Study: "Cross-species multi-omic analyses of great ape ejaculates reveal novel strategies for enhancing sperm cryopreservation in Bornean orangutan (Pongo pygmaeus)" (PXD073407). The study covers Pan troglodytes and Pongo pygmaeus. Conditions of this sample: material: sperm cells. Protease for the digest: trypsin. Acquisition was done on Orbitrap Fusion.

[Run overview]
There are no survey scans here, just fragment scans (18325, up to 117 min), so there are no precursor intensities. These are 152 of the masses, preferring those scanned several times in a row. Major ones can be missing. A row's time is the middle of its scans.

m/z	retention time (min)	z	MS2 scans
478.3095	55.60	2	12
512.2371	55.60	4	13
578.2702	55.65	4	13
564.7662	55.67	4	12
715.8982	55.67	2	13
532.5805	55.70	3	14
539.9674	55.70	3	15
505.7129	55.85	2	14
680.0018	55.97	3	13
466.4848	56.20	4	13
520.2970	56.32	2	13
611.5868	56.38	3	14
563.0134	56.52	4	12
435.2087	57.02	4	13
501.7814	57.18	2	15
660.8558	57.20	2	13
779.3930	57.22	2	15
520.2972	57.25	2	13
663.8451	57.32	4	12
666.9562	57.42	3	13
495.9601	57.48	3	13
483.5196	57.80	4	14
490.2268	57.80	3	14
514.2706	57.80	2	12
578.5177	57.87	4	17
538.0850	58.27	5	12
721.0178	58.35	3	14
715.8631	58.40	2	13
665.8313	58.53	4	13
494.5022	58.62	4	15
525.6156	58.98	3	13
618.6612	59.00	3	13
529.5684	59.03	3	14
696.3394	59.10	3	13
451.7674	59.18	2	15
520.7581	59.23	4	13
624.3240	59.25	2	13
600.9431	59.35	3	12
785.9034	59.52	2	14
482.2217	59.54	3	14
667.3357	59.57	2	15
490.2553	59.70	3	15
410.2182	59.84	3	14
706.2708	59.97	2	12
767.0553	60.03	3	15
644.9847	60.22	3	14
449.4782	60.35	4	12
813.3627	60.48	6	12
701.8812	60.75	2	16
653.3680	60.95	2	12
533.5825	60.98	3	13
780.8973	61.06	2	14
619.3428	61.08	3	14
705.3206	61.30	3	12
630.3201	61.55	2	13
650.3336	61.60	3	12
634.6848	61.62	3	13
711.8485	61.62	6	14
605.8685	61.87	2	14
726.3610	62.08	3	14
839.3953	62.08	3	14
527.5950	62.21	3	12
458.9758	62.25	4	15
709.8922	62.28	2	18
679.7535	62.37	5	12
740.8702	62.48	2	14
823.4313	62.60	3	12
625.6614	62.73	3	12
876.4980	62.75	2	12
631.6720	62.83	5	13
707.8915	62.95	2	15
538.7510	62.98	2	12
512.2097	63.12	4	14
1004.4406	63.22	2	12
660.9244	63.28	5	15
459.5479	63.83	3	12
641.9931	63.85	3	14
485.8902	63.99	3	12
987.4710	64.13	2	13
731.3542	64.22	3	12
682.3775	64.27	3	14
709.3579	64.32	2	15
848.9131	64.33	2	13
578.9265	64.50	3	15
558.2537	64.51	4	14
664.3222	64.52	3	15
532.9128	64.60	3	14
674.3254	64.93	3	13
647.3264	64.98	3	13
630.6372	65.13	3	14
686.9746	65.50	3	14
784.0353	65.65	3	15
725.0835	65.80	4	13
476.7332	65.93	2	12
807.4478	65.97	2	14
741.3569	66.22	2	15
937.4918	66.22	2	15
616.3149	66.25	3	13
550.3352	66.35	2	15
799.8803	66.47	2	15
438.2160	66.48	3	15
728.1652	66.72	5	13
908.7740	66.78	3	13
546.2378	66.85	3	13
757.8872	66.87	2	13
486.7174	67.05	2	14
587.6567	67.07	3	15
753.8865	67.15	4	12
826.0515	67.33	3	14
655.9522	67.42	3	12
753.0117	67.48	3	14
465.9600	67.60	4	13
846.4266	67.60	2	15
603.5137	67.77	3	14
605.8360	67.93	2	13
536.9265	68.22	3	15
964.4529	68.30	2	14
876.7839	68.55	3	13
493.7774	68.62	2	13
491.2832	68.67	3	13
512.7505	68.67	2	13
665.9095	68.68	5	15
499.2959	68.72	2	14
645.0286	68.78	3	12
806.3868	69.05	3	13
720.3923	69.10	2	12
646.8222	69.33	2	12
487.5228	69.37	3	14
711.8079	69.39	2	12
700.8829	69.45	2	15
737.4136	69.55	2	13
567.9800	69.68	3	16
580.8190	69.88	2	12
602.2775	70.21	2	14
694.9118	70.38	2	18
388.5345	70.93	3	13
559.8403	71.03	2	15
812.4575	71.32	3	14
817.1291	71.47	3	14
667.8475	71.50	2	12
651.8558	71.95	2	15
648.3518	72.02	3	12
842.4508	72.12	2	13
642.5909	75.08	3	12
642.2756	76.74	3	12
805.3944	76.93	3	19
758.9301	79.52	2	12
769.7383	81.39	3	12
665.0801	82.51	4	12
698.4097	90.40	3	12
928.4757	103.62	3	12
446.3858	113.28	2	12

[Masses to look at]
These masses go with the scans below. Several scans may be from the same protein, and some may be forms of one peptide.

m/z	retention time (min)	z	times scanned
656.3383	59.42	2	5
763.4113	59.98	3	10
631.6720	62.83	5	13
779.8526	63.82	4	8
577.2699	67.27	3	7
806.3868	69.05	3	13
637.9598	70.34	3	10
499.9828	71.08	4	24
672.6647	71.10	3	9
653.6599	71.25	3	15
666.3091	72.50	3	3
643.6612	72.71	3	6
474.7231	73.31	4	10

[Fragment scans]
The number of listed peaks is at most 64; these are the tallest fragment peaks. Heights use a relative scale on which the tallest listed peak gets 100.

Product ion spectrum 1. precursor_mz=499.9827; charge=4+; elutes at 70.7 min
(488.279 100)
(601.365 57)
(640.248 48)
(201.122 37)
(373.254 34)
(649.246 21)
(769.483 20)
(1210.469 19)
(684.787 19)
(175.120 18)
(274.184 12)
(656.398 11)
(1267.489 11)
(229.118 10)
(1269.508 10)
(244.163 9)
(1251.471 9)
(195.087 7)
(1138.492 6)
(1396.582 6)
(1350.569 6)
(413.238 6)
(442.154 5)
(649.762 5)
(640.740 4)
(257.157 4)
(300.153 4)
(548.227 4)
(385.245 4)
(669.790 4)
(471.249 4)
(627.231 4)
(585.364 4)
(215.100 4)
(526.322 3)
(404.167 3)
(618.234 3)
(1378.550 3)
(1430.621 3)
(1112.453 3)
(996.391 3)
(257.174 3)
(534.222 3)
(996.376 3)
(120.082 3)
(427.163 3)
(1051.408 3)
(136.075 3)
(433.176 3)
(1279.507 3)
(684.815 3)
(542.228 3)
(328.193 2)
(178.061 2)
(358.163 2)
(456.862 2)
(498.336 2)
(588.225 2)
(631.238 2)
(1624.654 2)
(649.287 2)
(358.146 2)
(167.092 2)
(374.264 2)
Sequences that fit:
#1 GHYTEGAELVDSVLDVVR and a calcium ion in place of two protons (+37.947 Da), position not fixed by the fragments (prob. 90%)
Protein: Tubulin beta chain (TUBB, Q7JJU6)
Fragment assignments:
- 488.279: y4
- 601.365: y5
- 640.248: b12-H2O++
- 201.122: int. LD-CO
- 373.254: y3
- 649.246: b12++
- 1210.469: b11
- 175.120: y1
- 274.184: y2
- 229.118: int. LD
- 195.087: b2
- 1396.582: b13
- 413.238: int. AELV
- 442.154: b8++
- 257.157: y2-NH3
- 548.227: b10++
- 471.249: y4-NH3
- 1378.550: b13-H2O
- 996.376: b9
- 136.075: imm. Y
- 1279.507: b12-H2O
- 1624.654: b15
- 358.146: b3
- 167.092: a2

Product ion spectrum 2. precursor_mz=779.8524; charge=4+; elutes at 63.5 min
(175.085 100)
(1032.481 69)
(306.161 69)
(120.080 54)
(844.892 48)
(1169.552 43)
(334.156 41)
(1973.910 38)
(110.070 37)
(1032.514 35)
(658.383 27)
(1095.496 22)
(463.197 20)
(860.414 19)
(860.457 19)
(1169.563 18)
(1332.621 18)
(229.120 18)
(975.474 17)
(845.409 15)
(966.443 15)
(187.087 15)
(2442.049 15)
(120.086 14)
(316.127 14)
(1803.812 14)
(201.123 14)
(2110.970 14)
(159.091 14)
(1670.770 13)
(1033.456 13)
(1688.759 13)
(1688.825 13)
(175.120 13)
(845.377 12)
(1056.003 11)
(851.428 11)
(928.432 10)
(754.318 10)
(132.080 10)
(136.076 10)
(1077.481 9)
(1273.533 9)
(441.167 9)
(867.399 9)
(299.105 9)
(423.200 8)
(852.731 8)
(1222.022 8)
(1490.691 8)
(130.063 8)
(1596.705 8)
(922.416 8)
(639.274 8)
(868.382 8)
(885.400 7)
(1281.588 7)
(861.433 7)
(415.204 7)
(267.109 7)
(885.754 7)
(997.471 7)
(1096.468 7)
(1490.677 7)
Sequences that fit:
#1 FWEVISDEHGIDPTGTYHGDSDLQLER (prob. 99%)
Protein: a variant or close relative of Tubulin beta chain (TUBB, Q7JJU6)
Fragment assignments:
- 1032.481: y9
- 306.161: a2
- 120.080: imm. F
- 844.892: y15++
- 1169.552: y10
- 334.156: b2
- 1973.910: y18
- 110.070: imm. H
- 658.383: y5
- 463.197: b3
- 860.457: y7
- 1332.621: y11
- 229.120: int. EV
- 975.474: y8
- 2442.049: y22
- 316.127: int. WE
- 1803.812: y16
- 201.123: int. IS
- 2110.970: y19
- 159.091: imm. W
- 1670.770: y15-H2O
- 1688.759: y15
- 175.120: y1
- 1056.003: y19++
- 928.432: y25+++
- 136.076: imm. Y
- 423.200: int. HGID
- 1490.691: y13
- 885.400: y24+++
- 267.109: int. EH

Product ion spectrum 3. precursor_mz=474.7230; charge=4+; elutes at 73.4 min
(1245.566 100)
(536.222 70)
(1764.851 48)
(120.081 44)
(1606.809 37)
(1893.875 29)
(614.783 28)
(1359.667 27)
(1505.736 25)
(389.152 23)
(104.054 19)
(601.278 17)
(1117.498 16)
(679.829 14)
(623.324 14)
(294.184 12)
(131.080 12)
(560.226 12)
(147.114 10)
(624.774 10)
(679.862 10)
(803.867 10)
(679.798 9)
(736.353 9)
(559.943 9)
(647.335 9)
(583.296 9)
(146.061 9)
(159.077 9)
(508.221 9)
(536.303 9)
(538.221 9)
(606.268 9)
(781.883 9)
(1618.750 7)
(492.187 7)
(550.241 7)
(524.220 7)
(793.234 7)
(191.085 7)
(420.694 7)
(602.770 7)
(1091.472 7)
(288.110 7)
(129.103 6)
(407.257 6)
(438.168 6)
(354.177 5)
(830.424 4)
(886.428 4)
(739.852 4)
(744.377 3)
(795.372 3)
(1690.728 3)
Sequences that fit:
#1 MSATFIGNSTAIQELFK and a calcium ion in place of two protons (+37.947 Da), position not fixed by the fragments (prob. 90%)
Protein: a variant or close relative of Tubulin beta chain (TUBB, Q7JJU6)
Fragment assignments:
- 1245.566: y11
- 1764.851: y16
- 120.081: imm. F
- 1606.809: y14
- 614.783: y11-NH3++
- 1505.736: y13
- 104.054: imm. M
- 679.829: y12++
- 294.184: y2
- 131.080: int. SA-CO
- 147.114: y1
- 159.077: int. SA
- 191.085: a2
- 129.103: y1-H2O
- 886.428: y7
- 744.377: y13-H2O++
- 795.372: y14-NH3++

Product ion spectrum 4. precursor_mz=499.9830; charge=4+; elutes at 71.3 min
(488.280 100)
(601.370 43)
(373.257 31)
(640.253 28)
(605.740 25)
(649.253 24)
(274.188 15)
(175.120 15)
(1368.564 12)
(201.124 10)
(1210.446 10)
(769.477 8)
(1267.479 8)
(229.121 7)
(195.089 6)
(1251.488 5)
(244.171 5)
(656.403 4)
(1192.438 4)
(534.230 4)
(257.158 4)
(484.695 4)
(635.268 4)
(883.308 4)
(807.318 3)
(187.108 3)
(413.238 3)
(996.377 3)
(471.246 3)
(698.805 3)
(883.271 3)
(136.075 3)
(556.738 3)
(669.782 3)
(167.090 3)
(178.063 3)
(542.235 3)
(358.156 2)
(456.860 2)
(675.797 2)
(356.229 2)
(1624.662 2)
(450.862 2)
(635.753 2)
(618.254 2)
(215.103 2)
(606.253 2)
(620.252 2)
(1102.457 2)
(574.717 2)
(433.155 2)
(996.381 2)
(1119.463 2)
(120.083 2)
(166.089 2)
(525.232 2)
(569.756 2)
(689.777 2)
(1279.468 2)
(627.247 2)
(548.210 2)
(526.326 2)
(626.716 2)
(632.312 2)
Same precursor as scan 1. A modification may sit on another residue here, which would move the fragments between the two sites. Recurring here: scan 1's b9, b12++, b15, y1, y2, y3, y4 and y5.
Sequences that fit:
#1 GHYTEGAELVDSVLDVVR plus a calcium ion in place of two protons (+37.947 Da), site not determined (prob. 90%)
Protein: Tubulin beta chain (TUBB, Q7JJU6)
Fragment assignments:
- 488.280: y4
- 601.370: y5
- 373.257: y3
- 640.253: b12-H2O++
- 605.740: b11++
- 649.253: b12++
- 274.188: y2
- 175.120: y1
- 195.089: b2
- 257.158: y2-NH3
- 187.108: int. SV
- 996.377: b9
- 136.075: imm. Y
- 167.090: a2
- 358.156: b3
- 356.229: y3-NH3
- 1624.662: b15
- 215.103: int. VD
- 689.777: b13-H2O++
- 627.247: b6-H2O
- 632.312: y11-H2O++

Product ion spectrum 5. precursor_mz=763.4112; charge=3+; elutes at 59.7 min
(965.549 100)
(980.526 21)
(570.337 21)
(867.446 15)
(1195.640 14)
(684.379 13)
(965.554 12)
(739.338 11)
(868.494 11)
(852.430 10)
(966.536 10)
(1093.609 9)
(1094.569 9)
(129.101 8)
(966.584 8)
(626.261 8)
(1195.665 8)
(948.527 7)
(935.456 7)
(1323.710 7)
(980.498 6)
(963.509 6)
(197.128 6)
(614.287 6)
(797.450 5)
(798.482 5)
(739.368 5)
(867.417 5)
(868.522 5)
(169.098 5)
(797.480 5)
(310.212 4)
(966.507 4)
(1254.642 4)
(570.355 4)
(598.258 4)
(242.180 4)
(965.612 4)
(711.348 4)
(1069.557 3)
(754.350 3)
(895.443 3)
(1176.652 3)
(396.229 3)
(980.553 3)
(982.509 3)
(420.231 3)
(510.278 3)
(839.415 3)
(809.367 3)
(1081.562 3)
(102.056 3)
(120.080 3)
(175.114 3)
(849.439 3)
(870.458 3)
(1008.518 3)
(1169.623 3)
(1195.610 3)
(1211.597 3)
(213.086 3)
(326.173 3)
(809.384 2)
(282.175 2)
Sequences that fit:
#1 LKPC[Carbamidomethyl]DGPVLITEPALNPLANR (prob. 90%)
Protein: Actin related protein M1 (ACTRT3, H2QNP8)
Fragment assignments:
- 980.526: b9
- 570.337: y5
- 867.446: b8
- 1195.640: y11
- 684.379: y6
- 965.554: y9
- 868.494: y8
- 1093.609: b10
- 626.261: int. PC[Carbamidomethyl]DGPV
- 948.527: y9-NH3
- 1323.710: b12
- 963.509: b9-NH3
- 614.287: b5
- 797.450: y7
- 310.212: int. PVL
- 966.507: y18-H2O++
- 1176.652: b11-H2O
- 102.056: imm. E
- 849.439: b8-H2O

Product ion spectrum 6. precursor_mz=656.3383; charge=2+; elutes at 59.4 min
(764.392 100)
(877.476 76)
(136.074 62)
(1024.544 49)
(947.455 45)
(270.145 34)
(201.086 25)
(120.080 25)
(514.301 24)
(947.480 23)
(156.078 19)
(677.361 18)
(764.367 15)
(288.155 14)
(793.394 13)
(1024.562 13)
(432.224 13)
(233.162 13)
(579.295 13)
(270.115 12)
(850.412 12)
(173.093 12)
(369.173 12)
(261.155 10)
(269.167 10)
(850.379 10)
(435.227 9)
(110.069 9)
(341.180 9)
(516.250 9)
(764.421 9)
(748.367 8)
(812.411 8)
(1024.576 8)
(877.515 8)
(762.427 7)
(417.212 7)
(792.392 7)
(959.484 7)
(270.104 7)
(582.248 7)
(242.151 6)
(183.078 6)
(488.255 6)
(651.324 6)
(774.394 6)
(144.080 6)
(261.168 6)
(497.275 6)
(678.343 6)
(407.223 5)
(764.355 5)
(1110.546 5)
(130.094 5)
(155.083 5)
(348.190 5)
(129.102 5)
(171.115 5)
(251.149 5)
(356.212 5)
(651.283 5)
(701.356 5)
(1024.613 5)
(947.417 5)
Sequences that fit:
#1 SSLFISYPLER (prob. 90%)
Protein: Actin related protein M1 (ACTRT3, H2QNP8)
Fragment assignments:
- 764.392: y6
- 877.476: y7
- 136.074: imm. Y
- 1024.544: y8
- 270.145: b3-H2O
- 120.080: imm. F
- 514.301: y4
- 677.361: y5
- 288.155: b3
- 435.227: b4
- 417.212: b4-H2O
- 497.275: y4-NH3
- 348.190: int. SLF

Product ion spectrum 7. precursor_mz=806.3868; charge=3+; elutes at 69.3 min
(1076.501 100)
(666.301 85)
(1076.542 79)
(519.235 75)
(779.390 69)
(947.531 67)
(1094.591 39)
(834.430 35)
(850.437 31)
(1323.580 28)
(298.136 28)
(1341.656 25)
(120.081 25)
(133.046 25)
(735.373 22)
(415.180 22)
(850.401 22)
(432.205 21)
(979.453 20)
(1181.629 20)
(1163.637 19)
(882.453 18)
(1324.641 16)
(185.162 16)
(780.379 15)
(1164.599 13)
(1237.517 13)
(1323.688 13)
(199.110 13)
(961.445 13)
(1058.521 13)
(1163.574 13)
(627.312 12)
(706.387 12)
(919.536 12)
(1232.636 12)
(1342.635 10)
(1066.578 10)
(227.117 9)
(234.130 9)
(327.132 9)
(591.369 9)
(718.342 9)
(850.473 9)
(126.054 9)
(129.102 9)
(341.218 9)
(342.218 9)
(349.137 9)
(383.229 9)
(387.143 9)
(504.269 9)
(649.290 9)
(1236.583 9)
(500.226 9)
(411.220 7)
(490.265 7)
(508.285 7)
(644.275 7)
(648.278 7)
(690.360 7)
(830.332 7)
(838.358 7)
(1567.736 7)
Sequences that fit:
#1 VIQLHDQLFSC[Carbamidomethyl]PEALFSPC[Carbamidomethyl]R (prob. 99%)
Protein: Actin related protein M1 (ACTRT3, H2QNP8)
Fragment assignments:
- 1076.501: y9
- 666.301: y5
- 519.235: y4
- 779.390: y6
- 947.531: b8
- 1094.591: b9
- 834.430: b7
- 850.437: y7
- 1323.580: y11
- 1341.656: b11
- 120.081: imm. F
- 415.180: y3-NH3
- 432.205: y3
- 979.453: y8
- 1181.629: b10
- 1163.637: b10-H2O
- 1324.641: b11-NH3
- 185.162: a2
- 1164.599: b10-NH3
- 961.445: y8-H2O
- 1058.521: y9-H2O
- 706.387: b6
- 919.536: a8
- 591.369: b5
- 341.218: b3
- 411.220: int. PEAL
- 1567.736: b13

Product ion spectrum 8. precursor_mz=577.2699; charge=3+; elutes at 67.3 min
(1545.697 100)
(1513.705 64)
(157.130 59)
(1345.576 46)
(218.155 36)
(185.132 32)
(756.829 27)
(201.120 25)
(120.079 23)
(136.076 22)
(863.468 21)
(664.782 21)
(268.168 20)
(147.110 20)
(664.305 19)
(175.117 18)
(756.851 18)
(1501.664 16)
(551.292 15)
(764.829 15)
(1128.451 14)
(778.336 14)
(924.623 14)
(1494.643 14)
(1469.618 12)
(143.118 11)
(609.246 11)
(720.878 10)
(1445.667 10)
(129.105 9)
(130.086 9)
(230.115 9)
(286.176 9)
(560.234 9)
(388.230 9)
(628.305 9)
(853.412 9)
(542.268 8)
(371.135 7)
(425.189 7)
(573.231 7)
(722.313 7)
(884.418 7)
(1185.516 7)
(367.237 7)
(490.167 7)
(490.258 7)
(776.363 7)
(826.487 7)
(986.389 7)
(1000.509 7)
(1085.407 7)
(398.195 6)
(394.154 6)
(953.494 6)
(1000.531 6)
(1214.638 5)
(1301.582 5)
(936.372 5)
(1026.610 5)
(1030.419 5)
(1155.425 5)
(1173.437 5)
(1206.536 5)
Sequences that fit:
#1 ALTVPELTQQMFDAK + a calcium ion in place of two protons (+37.947 Da) (site open) (prob. 40%)
Protein: a variant or close relative of Tubulin beta chain (TUBB, Q7JJU6), if the peptide is right
Fragment assignments:
- 1545.697: y13
- 1345.576: y11
- 201.120: y2-NH3
- 120.079: imm. F
- 664.782: y11-NH3++
- 268.168: b3-H2O
- 147.110: y1
- 764.829: y13-NH3++
- 1494.643: b13-H2O
- 130.086: y1-NH3
- 286.176: b3
- 560.234: y9++
- 367.237: b4-H2O

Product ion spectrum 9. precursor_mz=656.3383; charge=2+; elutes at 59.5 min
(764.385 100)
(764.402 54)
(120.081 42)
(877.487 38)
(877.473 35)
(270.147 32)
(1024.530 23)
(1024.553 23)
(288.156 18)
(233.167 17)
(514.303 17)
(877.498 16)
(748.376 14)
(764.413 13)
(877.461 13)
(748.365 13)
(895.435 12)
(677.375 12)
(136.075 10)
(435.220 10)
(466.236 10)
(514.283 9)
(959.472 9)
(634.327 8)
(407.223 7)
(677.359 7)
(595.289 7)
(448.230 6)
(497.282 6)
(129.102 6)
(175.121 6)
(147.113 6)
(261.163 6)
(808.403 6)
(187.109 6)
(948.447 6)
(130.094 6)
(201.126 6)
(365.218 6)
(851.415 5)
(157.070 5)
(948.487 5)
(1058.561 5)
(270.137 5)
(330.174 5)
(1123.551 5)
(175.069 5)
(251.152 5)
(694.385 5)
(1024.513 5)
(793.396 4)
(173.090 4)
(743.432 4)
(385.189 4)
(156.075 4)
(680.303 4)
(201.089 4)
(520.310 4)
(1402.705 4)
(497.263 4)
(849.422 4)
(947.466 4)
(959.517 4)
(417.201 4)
Same precursor as scan 6 and at about the same time. Recurring here: scan 6's b3, b4, y4, y5, y6, y7 and y8.
Sequences that fit:
#1 SSLFISYPLER (prob. 90%)
Protein: Actin related protein M1 (ACTRT3, H2QNP8)
Fragment assignments:
- 764.402: y6
- 120.081: imm. F
- 877.473: y7
- 270.147: b3-H2O
- 1024.553: y8
- 288.156: b3
- 514.303: y4
- 877.461: b8-H2O
- 136.075: imm. Y
- 435.220: b4
- 677.359: y5
- 175.121: y1
- 330.174: y5-H2O++
- 175.069: b2
- 497.263: y4-NH3
Probably mixed in: LHGGTPANFLDVGGGATVHQVTEAFK, charge 4, m/z 656.58; its peaks: y1 147.113, b2 251.152, y3 365.218, b8 748.376, y9 1058.561, b11 1123.551

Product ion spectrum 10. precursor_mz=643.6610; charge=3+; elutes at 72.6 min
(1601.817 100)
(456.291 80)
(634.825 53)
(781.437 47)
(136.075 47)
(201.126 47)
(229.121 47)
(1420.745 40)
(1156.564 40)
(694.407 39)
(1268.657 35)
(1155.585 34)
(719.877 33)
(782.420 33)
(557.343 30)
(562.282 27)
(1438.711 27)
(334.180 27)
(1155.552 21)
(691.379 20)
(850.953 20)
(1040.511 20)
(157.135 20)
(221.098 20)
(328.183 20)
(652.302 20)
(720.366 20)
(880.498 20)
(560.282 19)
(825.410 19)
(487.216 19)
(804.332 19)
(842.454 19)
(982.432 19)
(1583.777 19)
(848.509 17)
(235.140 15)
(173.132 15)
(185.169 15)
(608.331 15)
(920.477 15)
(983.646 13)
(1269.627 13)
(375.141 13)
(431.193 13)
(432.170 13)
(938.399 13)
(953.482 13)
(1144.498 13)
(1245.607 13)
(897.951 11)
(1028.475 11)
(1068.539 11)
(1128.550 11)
Sequences that fit:
#1 LDVYGILDC[Carbamidomethyl]VSHTPALR (prob. 99%)
Protein: Glutathione S-transferase omega (GSTO2, A0A2I3TA14)
Fragment assignments:
- 1601.817: y14
- 456.291: y4
- 634.825: y11++
- 781.437: y7
- 136.075: imm. Y
- 201.126: a2
- 229.121: b2
- 1420.745: y13-H2O
- 694.407: y6
- 1268.657: y11
- 719.877: y13++
- 557.343: y5
- 334.180: int. YGI
- 1155.552: y10
- 691.379: y12++
- 850.953: y15++
- 1040.511: y9
- 328.183: b3
- 880.498: y8
- 1583.777: y14-H2O

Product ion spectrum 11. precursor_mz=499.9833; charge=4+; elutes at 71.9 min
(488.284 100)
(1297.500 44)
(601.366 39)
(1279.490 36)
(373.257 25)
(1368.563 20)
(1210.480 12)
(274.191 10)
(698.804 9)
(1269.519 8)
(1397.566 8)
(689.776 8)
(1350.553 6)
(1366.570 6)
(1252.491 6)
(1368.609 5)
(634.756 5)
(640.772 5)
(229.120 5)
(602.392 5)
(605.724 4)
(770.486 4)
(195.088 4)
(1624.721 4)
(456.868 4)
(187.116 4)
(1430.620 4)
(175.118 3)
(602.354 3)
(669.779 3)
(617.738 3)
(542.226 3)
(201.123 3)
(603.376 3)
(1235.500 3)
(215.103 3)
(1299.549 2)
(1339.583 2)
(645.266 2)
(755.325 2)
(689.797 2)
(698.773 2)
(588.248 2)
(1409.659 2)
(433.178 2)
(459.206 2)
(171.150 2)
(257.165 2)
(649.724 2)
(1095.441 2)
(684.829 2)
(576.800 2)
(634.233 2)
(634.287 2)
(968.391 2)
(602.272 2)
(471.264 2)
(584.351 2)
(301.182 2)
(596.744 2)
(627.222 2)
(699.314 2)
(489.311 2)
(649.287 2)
Same precursor as scan 4. A modification may sit on another residue here, which would move the fragments between the two sites. The peaks in common include scan 4's b2, y1, y2, y3, y4 and y5.
Sequences that fit:
#1 GHYTEGAELVDSVLDVVR, carrying a potassium ion in place of a proton (+37.956 Da) at an undetermined site (prob. 90%)
Protein: Tubulin beta chain (TUBB, Q7JJU6)
Fragment assignments:
- 488.284: y4
- 1297.500: b12
- 601.366: y5
- 1279.490: b12-H2O
- 373.257: y3
- 1210.480: b11
- 274.191: y2
- 698.804: b13++
- 1269.519: a12
- 229.120: int. LD
- 195.088: b2
- 1624.721: b15
- 175.118: y1
- 201.123: int. LD-CO
- 215.103: int. VD
- 645.266: b6
- 755.325: b14++
- 689.797: b13-H2O++
- 588.248: b5
- 459.206: b4
- 257.165: y2-NH3
- 1095.441: b10
- 471.264: y4-NH3
- 584.351: y5-NH3
- 301.182: y5++
- 596.744: b11-H2O++

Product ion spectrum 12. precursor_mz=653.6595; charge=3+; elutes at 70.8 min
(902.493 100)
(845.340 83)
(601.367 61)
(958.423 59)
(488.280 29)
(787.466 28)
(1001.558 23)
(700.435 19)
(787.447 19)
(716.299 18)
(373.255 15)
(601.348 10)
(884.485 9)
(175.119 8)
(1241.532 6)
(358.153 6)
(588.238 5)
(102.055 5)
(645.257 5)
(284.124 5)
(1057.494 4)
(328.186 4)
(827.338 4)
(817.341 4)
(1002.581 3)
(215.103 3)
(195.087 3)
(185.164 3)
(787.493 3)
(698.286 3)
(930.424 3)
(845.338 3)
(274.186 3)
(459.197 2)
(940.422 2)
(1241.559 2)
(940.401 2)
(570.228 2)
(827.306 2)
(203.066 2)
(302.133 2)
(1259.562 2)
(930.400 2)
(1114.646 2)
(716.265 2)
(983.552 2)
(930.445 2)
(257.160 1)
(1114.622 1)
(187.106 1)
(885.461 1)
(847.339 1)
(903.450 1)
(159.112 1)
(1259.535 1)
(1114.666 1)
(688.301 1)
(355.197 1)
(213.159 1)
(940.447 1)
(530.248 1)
Relative to scan 1, the neutral mass is about 37.95 Da lighter. Recurring here: scan 1's b2, b3, y1, y2, y3, y4 and y5. Shifted by that mass: that scan's b9 to 958.423.
Sequences that fit:
#1 GHYTEGAELVDSVLDVVR (prob. 99%)
Protein: Tubulin beta chain (TUBB, Q7JJU6)
Fragment assignments:
- 902.493: y8
- 845.340: b8
- 601.367: y5
- 958.423: b9
- 488.280: y4
- 787.466: y7
- 1001.558: y9
- 700.435: y6
- 716.299: b7
- 373.255: y3
- 884.485: y8-H2O
- 175.119: y1
- 1241.532: b12-H2O
- 358.153: b3
- 588.238: b5
- 102.055: imm. E
- 645.257: b6
- 284.124: int. VDS-H2O
- 1057.494: b10
- 328.186: int. LVD
- 827.338: b8-H2O
- 817.341: a8
- 215.103: int. VD
- 195.087: b2
- 185.164: int. LV-CO
- 698.286: b7-H2O
- 930.424: a9
- 274.186: y2
- 459.197: b4
- 940.422: b9-H2O
- 570.228: b5-H2O
- 203.066: int. DS
- 302.133: int. VDS
- 1259.562: b12
- 1114.646: y10
- 983.552: y9-H2O
- 257.160: y2-NH3
- 187.106: int. SV
- 885.461: y8-NH3
- 159.112: int. SV-CO
- 688.301: a7
- 213.159: int. LV

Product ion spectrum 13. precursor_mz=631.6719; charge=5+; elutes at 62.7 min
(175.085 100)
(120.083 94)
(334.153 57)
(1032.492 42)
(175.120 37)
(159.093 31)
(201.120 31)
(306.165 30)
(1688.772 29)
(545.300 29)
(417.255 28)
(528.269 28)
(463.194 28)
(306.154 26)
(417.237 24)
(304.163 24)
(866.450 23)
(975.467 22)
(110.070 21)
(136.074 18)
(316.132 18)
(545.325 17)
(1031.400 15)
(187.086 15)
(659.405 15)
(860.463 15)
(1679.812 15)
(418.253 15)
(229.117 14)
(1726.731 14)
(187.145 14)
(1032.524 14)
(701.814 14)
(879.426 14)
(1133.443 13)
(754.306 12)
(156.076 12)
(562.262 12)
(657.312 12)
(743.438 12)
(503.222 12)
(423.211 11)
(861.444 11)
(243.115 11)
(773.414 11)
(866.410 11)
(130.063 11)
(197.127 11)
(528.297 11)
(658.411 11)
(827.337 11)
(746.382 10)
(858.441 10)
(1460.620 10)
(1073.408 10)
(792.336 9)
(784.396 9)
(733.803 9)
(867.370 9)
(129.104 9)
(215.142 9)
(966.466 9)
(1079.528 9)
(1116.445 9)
Against scan 2, this peptide measures about 37.94 Da heavier. The peaks in common include that scan's b2, b3, y1, y8, y9 and y15.
Sequences that fit:
#1 FWEVISDEHGIDPTGTYHGDSDLQLER with a calcium ion in place of two protons (+37.947 Da); the site is not settled (prob. 90%)
Protein: a variant or close relative of Tubulin beta chain (TUBB, Q7JJU6)
Fragment assignments:
- 120.083: imm. F
- 334.153: b2
- 1032.492: y9
- 175.120: y1
- 159.093: imm. W
- 306.165: a2
- 1688.772: y15
- 545.300: y4
- 528.269: y4-NH3
- 463.194: b3
- 417.237: y3
- 304.163: y2
- 975.467: y8
- 110.070: imm. H
- 136.074: imm. Y
- 229.117: int. EV
- 562.262: b4
- 657.312: b11++
- 773.414: y6
- 827.337: y22+++
- 733.803: b12++

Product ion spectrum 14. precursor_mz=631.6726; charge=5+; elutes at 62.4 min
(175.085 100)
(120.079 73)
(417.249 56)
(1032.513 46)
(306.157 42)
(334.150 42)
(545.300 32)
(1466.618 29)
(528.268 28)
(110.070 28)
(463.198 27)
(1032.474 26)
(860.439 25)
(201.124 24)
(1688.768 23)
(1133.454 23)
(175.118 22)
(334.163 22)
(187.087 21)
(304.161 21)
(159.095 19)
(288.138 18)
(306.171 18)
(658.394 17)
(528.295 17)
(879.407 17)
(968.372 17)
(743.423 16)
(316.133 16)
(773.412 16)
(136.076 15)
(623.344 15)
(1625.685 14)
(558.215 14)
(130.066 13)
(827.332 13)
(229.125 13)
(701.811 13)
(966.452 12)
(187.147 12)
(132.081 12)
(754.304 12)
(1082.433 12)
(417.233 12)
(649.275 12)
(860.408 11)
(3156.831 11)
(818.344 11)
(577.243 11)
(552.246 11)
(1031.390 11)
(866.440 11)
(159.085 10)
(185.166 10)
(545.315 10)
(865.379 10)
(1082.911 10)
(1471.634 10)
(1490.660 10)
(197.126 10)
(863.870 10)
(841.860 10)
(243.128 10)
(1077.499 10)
Same precursor as scan 13 and at about the same time. A modification may sit on another residue here, which would move the fragments between the two sites. The peaks in common include scan 13's b3, y1, y2, y4, y6, y9, y15 and y22+++.
Sequences that fit:
#1 FWEVISDEHGIDPTGTYHGDSDLQLER, carrying a calcium ion in place of two protons (+37.947 Da) at an undetermined site (prob. 90%)
Protein: a variant or close relative of Tubulin beta chain (TUBB, Q7JJU6)
Fragment assignments:
- 120.079: imm. F
- 417.249: y3
- 1032.513: y9
- 306.157: a2
- 334.150: b2
- 545.300: y4
- 1466.618: b12
- 528.268: y4-NH3
- 110.070: imm. H
- 463.198: b3
- 860.439: y7
- 201.124: int. IS
- 1688.768: y15
- 175.118: y1
- 304.161: y2
- 658.394: y5
- 773.412: y6
- 136.076: imm. Y
- 827.332: y22+++
- 1490.660: y13

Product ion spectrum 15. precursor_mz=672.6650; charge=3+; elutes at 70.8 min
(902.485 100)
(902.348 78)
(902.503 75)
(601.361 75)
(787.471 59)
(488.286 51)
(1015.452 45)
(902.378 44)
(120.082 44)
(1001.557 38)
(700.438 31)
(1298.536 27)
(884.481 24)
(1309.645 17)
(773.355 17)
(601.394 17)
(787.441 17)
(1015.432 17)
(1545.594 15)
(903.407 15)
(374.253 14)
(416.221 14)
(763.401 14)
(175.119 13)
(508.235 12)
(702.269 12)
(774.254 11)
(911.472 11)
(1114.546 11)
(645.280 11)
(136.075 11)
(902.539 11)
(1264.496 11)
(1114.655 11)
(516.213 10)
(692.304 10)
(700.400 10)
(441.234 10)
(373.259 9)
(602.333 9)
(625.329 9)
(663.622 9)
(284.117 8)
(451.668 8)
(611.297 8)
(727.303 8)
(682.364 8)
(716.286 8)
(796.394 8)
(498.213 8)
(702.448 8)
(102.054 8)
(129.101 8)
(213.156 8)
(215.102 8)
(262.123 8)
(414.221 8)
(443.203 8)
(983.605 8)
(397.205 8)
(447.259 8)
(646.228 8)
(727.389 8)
Against scan 12, the neutral mass is about 57.02 Da heavier. Shared peaks include scan 12's y3, y4, y5, y6, y7, y8, y9 and y10. Shifted by that mass: that scan's b4 to 516.213, b8 to 902.378, b9 to 1015.452.
Sequences that fit:
#1 GH[Carbamidomethyl]YTEGAELVDSVLDVVR (prob. 60%)
#2 [Carbamidomethyl]-GHYTEGAELVDSVLDVVR (prob. 5%)
The fragments leave the site open.
Protein: Tubulin beta chain (TUBB, Q7JJU6), if the peptide is right
Fragment assignments, taking the likeliest candidate:
- 902.503: y8
- 601.361: y5
- 787.471: y7
- 488.286: y4
- 1015.452: b9
- 902.378: b8
- 1001.557: y9
- 700.438: y6
- 884.481: y8-H2O
- 175.119: y1
- 508.235: b9++
- 136.075: imm. Y
- 1114.655: y10
- 516.213: b4
- 373.259: y3
- 498.213: b4-H2O
- 102.054: imm. E
- 215.102: int. VD

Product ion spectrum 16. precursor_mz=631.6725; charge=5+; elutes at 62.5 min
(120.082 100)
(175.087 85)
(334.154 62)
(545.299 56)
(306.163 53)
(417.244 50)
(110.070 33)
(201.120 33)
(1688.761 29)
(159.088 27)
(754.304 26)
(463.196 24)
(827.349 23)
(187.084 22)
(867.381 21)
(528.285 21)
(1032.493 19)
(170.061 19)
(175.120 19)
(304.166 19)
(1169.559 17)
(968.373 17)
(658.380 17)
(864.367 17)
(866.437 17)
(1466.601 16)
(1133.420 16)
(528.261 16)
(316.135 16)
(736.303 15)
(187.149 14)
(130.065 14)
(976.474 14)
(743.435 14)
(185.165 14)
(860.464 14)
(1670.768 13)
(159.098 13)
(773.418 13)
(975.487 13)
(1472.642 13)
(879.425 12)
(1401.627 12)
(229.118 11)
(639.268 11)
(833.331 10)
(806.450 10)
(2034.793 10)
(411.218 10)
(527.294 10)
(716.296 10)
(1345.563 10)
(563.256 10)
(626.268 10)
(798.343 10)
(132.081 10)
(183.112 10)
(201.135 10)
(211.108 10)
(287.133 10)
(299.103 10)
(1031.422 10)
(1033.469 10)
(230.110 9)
The same precursor as scan 14 and at about the same time. A modification may sit on another residue here, which would move the fragments between the two sites. The peaks in common include scan 14's y2, y3, y4, y5, y6, y9, y15 and y22+++.
Sequences that fit:
#1 FWEVISDEHGIDPTGTYHGDSDLQLER + a calcium ion in place of two protons (+37.947 Da) (site open) (prob. 90%)
Protein: a variant or close relative of Tubulin beta chain (TUBB, Q7JJU6)
Fragment assignments:
- 120.082: imm. F
- 334.154: b2
- 545.299: y4
- 306.163: a2
- 417.244: y3
- 110.070: imm. H
- 1688.761: y15
- 463.196: b3
- 827.349: y22+++
- 528.285: y4-NH3
- 1032.493: y9
- 175.120: y1
- 304.166: y2
- 1169.559: y10
- 658.380: y5
- 1466.601: b12
- 1670.768: y15-H2O
- 773.418: y6
- 975.487: y8
- 229.118: int. EV
- 527.294: y4-H2O
- 563.256: b9-H2O++
- 798.343: y21+++
- 211.108: int. EV-H2O
- 287.133: y2-NH3

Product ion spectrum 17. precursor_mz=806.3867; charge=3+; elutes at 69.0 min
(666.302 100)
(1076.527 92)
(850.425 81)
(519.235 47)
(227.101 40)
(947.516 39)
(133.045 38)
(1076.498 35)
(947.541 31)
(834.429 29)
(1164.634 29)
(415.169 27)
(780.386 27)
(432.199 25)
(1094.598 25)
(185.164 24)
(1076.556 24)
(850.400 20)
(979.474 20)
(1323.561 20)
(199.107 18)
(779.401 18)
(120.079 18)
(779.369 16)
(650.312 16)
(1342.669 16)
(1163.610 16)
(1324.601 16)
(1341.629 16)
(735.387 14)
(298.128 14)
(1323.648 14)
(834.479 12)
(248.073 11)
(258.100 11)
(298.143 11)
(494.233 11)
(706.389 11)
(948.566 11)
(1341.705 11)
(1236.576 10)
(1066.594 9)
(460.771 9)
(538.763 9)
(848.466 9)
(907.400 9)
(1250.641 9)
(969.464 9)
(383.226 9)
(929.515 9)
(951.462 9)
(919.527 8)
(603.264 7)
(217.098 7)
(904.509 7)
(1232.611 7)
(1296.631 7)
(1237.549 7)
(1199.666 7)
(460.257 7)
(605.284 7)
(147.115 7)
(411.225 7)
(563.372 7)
The same precursor as scan 7 and at about the same time. Shared peaks include that scan's b9, y3, y4, y5, y6, y7, y8 and y11.
Sequences that fit:
#1 VIQLHDQLFSC[Carbamidomethyl]PEALFSPC[Carbamidomethyl]R (prob. 99%)
Protein: Actin related protein M1 (ACTRT3, H2QNP8)
Fragment assignments:
- 666.302: y5
- 1076.527: y9
- 850.425: y7
- 519.235: y4
- 227.101: int. PE
- 133.045: imm. C(cam)
- 947.541: b8
- 415.169: y3-NH3
- 432.199: y3
- 1094.598: b9
- 185.164: a2
- 979.474: y8
- 1323.561: y11
- 199.107: int. PE-CO
- 779.401: y6
- 120.079: imm. F
- 1163.610: b10-H2O
- 1323.648: b11-H2O
- 494.233: int. QLHD
- 706.389: b6
- 538.763: y9++
- 929.515: b8-H2O
- 411.225: int. PEAL

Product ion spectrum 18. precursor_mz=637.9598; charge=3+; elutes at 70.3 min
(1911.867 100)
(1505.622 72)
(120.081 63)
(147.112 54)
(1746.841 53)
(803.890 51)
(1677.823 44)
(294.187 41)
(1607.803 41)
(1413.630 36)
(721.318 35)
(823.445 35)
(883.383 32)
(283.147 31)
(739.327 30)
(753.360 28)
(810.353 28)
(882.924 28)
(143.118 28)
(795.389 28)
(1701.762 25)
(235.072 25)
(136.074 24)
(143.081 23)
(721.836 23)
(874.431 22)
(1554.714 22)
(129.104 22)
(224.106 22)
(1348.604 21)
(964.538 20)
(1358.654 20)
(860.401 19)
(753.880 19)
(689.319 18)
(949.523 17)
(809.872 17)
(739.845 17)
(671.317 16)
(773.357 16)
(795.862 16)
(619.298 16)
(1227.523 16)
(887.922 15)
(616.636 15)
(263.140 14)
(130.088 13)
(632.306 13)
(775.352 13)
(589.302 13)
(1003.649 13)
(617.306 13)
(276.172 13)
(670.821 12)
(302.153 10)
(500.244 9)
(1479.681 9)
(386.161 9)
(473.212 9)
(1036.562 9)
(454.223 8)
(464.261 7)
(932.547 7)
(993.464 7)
Sequences that fit: no peptide assigned

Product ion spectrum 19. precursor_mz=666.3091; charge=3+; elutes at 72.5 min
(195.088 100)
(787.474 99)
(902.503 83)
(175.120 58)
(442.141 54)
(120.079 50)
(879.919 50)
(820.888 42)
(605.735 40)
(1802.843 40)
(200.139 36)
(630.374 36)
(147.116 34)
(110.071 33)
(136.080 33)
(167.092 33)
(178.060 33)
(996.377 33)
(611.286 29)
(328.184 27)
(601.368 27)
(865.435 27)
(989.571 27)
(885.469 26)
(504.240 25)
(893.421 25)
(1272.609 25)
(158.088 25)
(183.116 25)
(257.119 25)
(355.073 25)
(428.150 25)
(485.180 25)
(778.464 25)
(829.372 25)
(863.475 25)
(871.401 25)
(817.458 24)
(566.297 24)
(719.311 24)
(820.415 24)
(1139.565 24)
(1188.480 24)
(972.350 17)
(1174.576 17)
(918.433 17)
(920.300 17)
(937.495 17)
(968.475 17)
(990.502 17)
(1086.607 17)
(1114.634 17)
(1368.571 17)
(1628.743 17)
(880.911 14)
Sequences that fit:
#1 GHYTEGAELVDSVLDVVR with a calcium ion in place of two protons (+37.947 Da); the site is not settled (prob. 40%)
Protein: Tubulin beta chain (TUBB, Q7JJU6), if the peptide is right
Fragment assignments:
- 195.088: b2
- 787.474: y7
- 902.503: y8
- 175.120: y1
- 442.141: b8++
- 605.735: b11++
- 1802.843: y16
- 110.071: imm. H
- 167.092: a2
- 996.377: b9
- 601.368: y5
- 885.469: y8-NH3
- 893.421: y16-NH3++
- 1114.634: y10

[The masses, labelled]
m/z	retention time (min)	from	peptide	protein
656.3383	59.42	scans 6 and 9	SSLFISYPLER	ACTRT3
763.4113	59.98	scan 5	LKPC[Carbamidomethyl]DGPVLITEPALNPLANR	ACTRT3
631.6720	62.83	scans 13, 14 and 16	FWEVISDEHGIDPTGTYHGDSDLQLER, carrying a calcium ion in place of two protons (+37.947 Da) at an undetermined site	a variant or close relative of TUBB
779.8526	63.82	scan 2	FWEVISDEHGIDPTGTYHGDSDLQLER	a variant or close relative of TUBB
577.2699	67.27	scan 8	ALTVPELTQQMFDAK + a calcium ion in place of two protons (+37.947 Da) (site open) (only a guess)	a variant or close relative of TUBB, if the peptide is right
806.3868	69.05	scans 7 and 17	VIQLHDQLFSC[Carbamidomethyl]PEALFSPC[Carbamidomethyl]R	ACTRT3
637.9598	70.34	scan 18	unknown	-
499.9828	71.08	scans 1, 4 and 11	GHYTEGAELVDSVLDVVR with a calcium ion in place of two protons (+37.947 Da) (unlocalised)	TUBB
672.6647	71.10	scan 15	GH[Carbamidomethyl]YTEGAELVDSVLDVVR (uncertain)	TUBB, if the peptide is right
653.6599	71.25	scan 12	GHYTEGAELVDSVLDVVR	TUBB
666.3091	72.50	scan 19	GHYTEGAELVDSVLDVVR, carrying a calcium ion in place of two protons (+37.947 Da) at an undetermined site (only a guess)	TUBB, if the peptide is right
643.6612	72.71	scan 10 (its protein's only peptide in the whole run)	LDVYGILDC[Carbamidomethyl]VSHTPALR	GSTO2 (rests on one peptide)
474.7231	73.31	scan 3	MSATFIGNSTAIQELFK + a calcium ion in place of two protons (+37.947 Da) (site open)	a variant or close relative of TUBB

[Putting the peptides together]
- Scans 1, 2, 3, 4, 11, 12, 13, 14 and 16: 3 peptides of Tubulin beta chain (TUBB, Q7JJU6) or of its close relatives. Scans 8, 15 and 19 may belong here too.
- Scans 5, 6, 7, 9 and 17: 3 peptides of Actin related protein M1 (ACTRT3, H2QNP8). These scans cover residues 62-72, 95-115 and 244-263 of its 372 residues.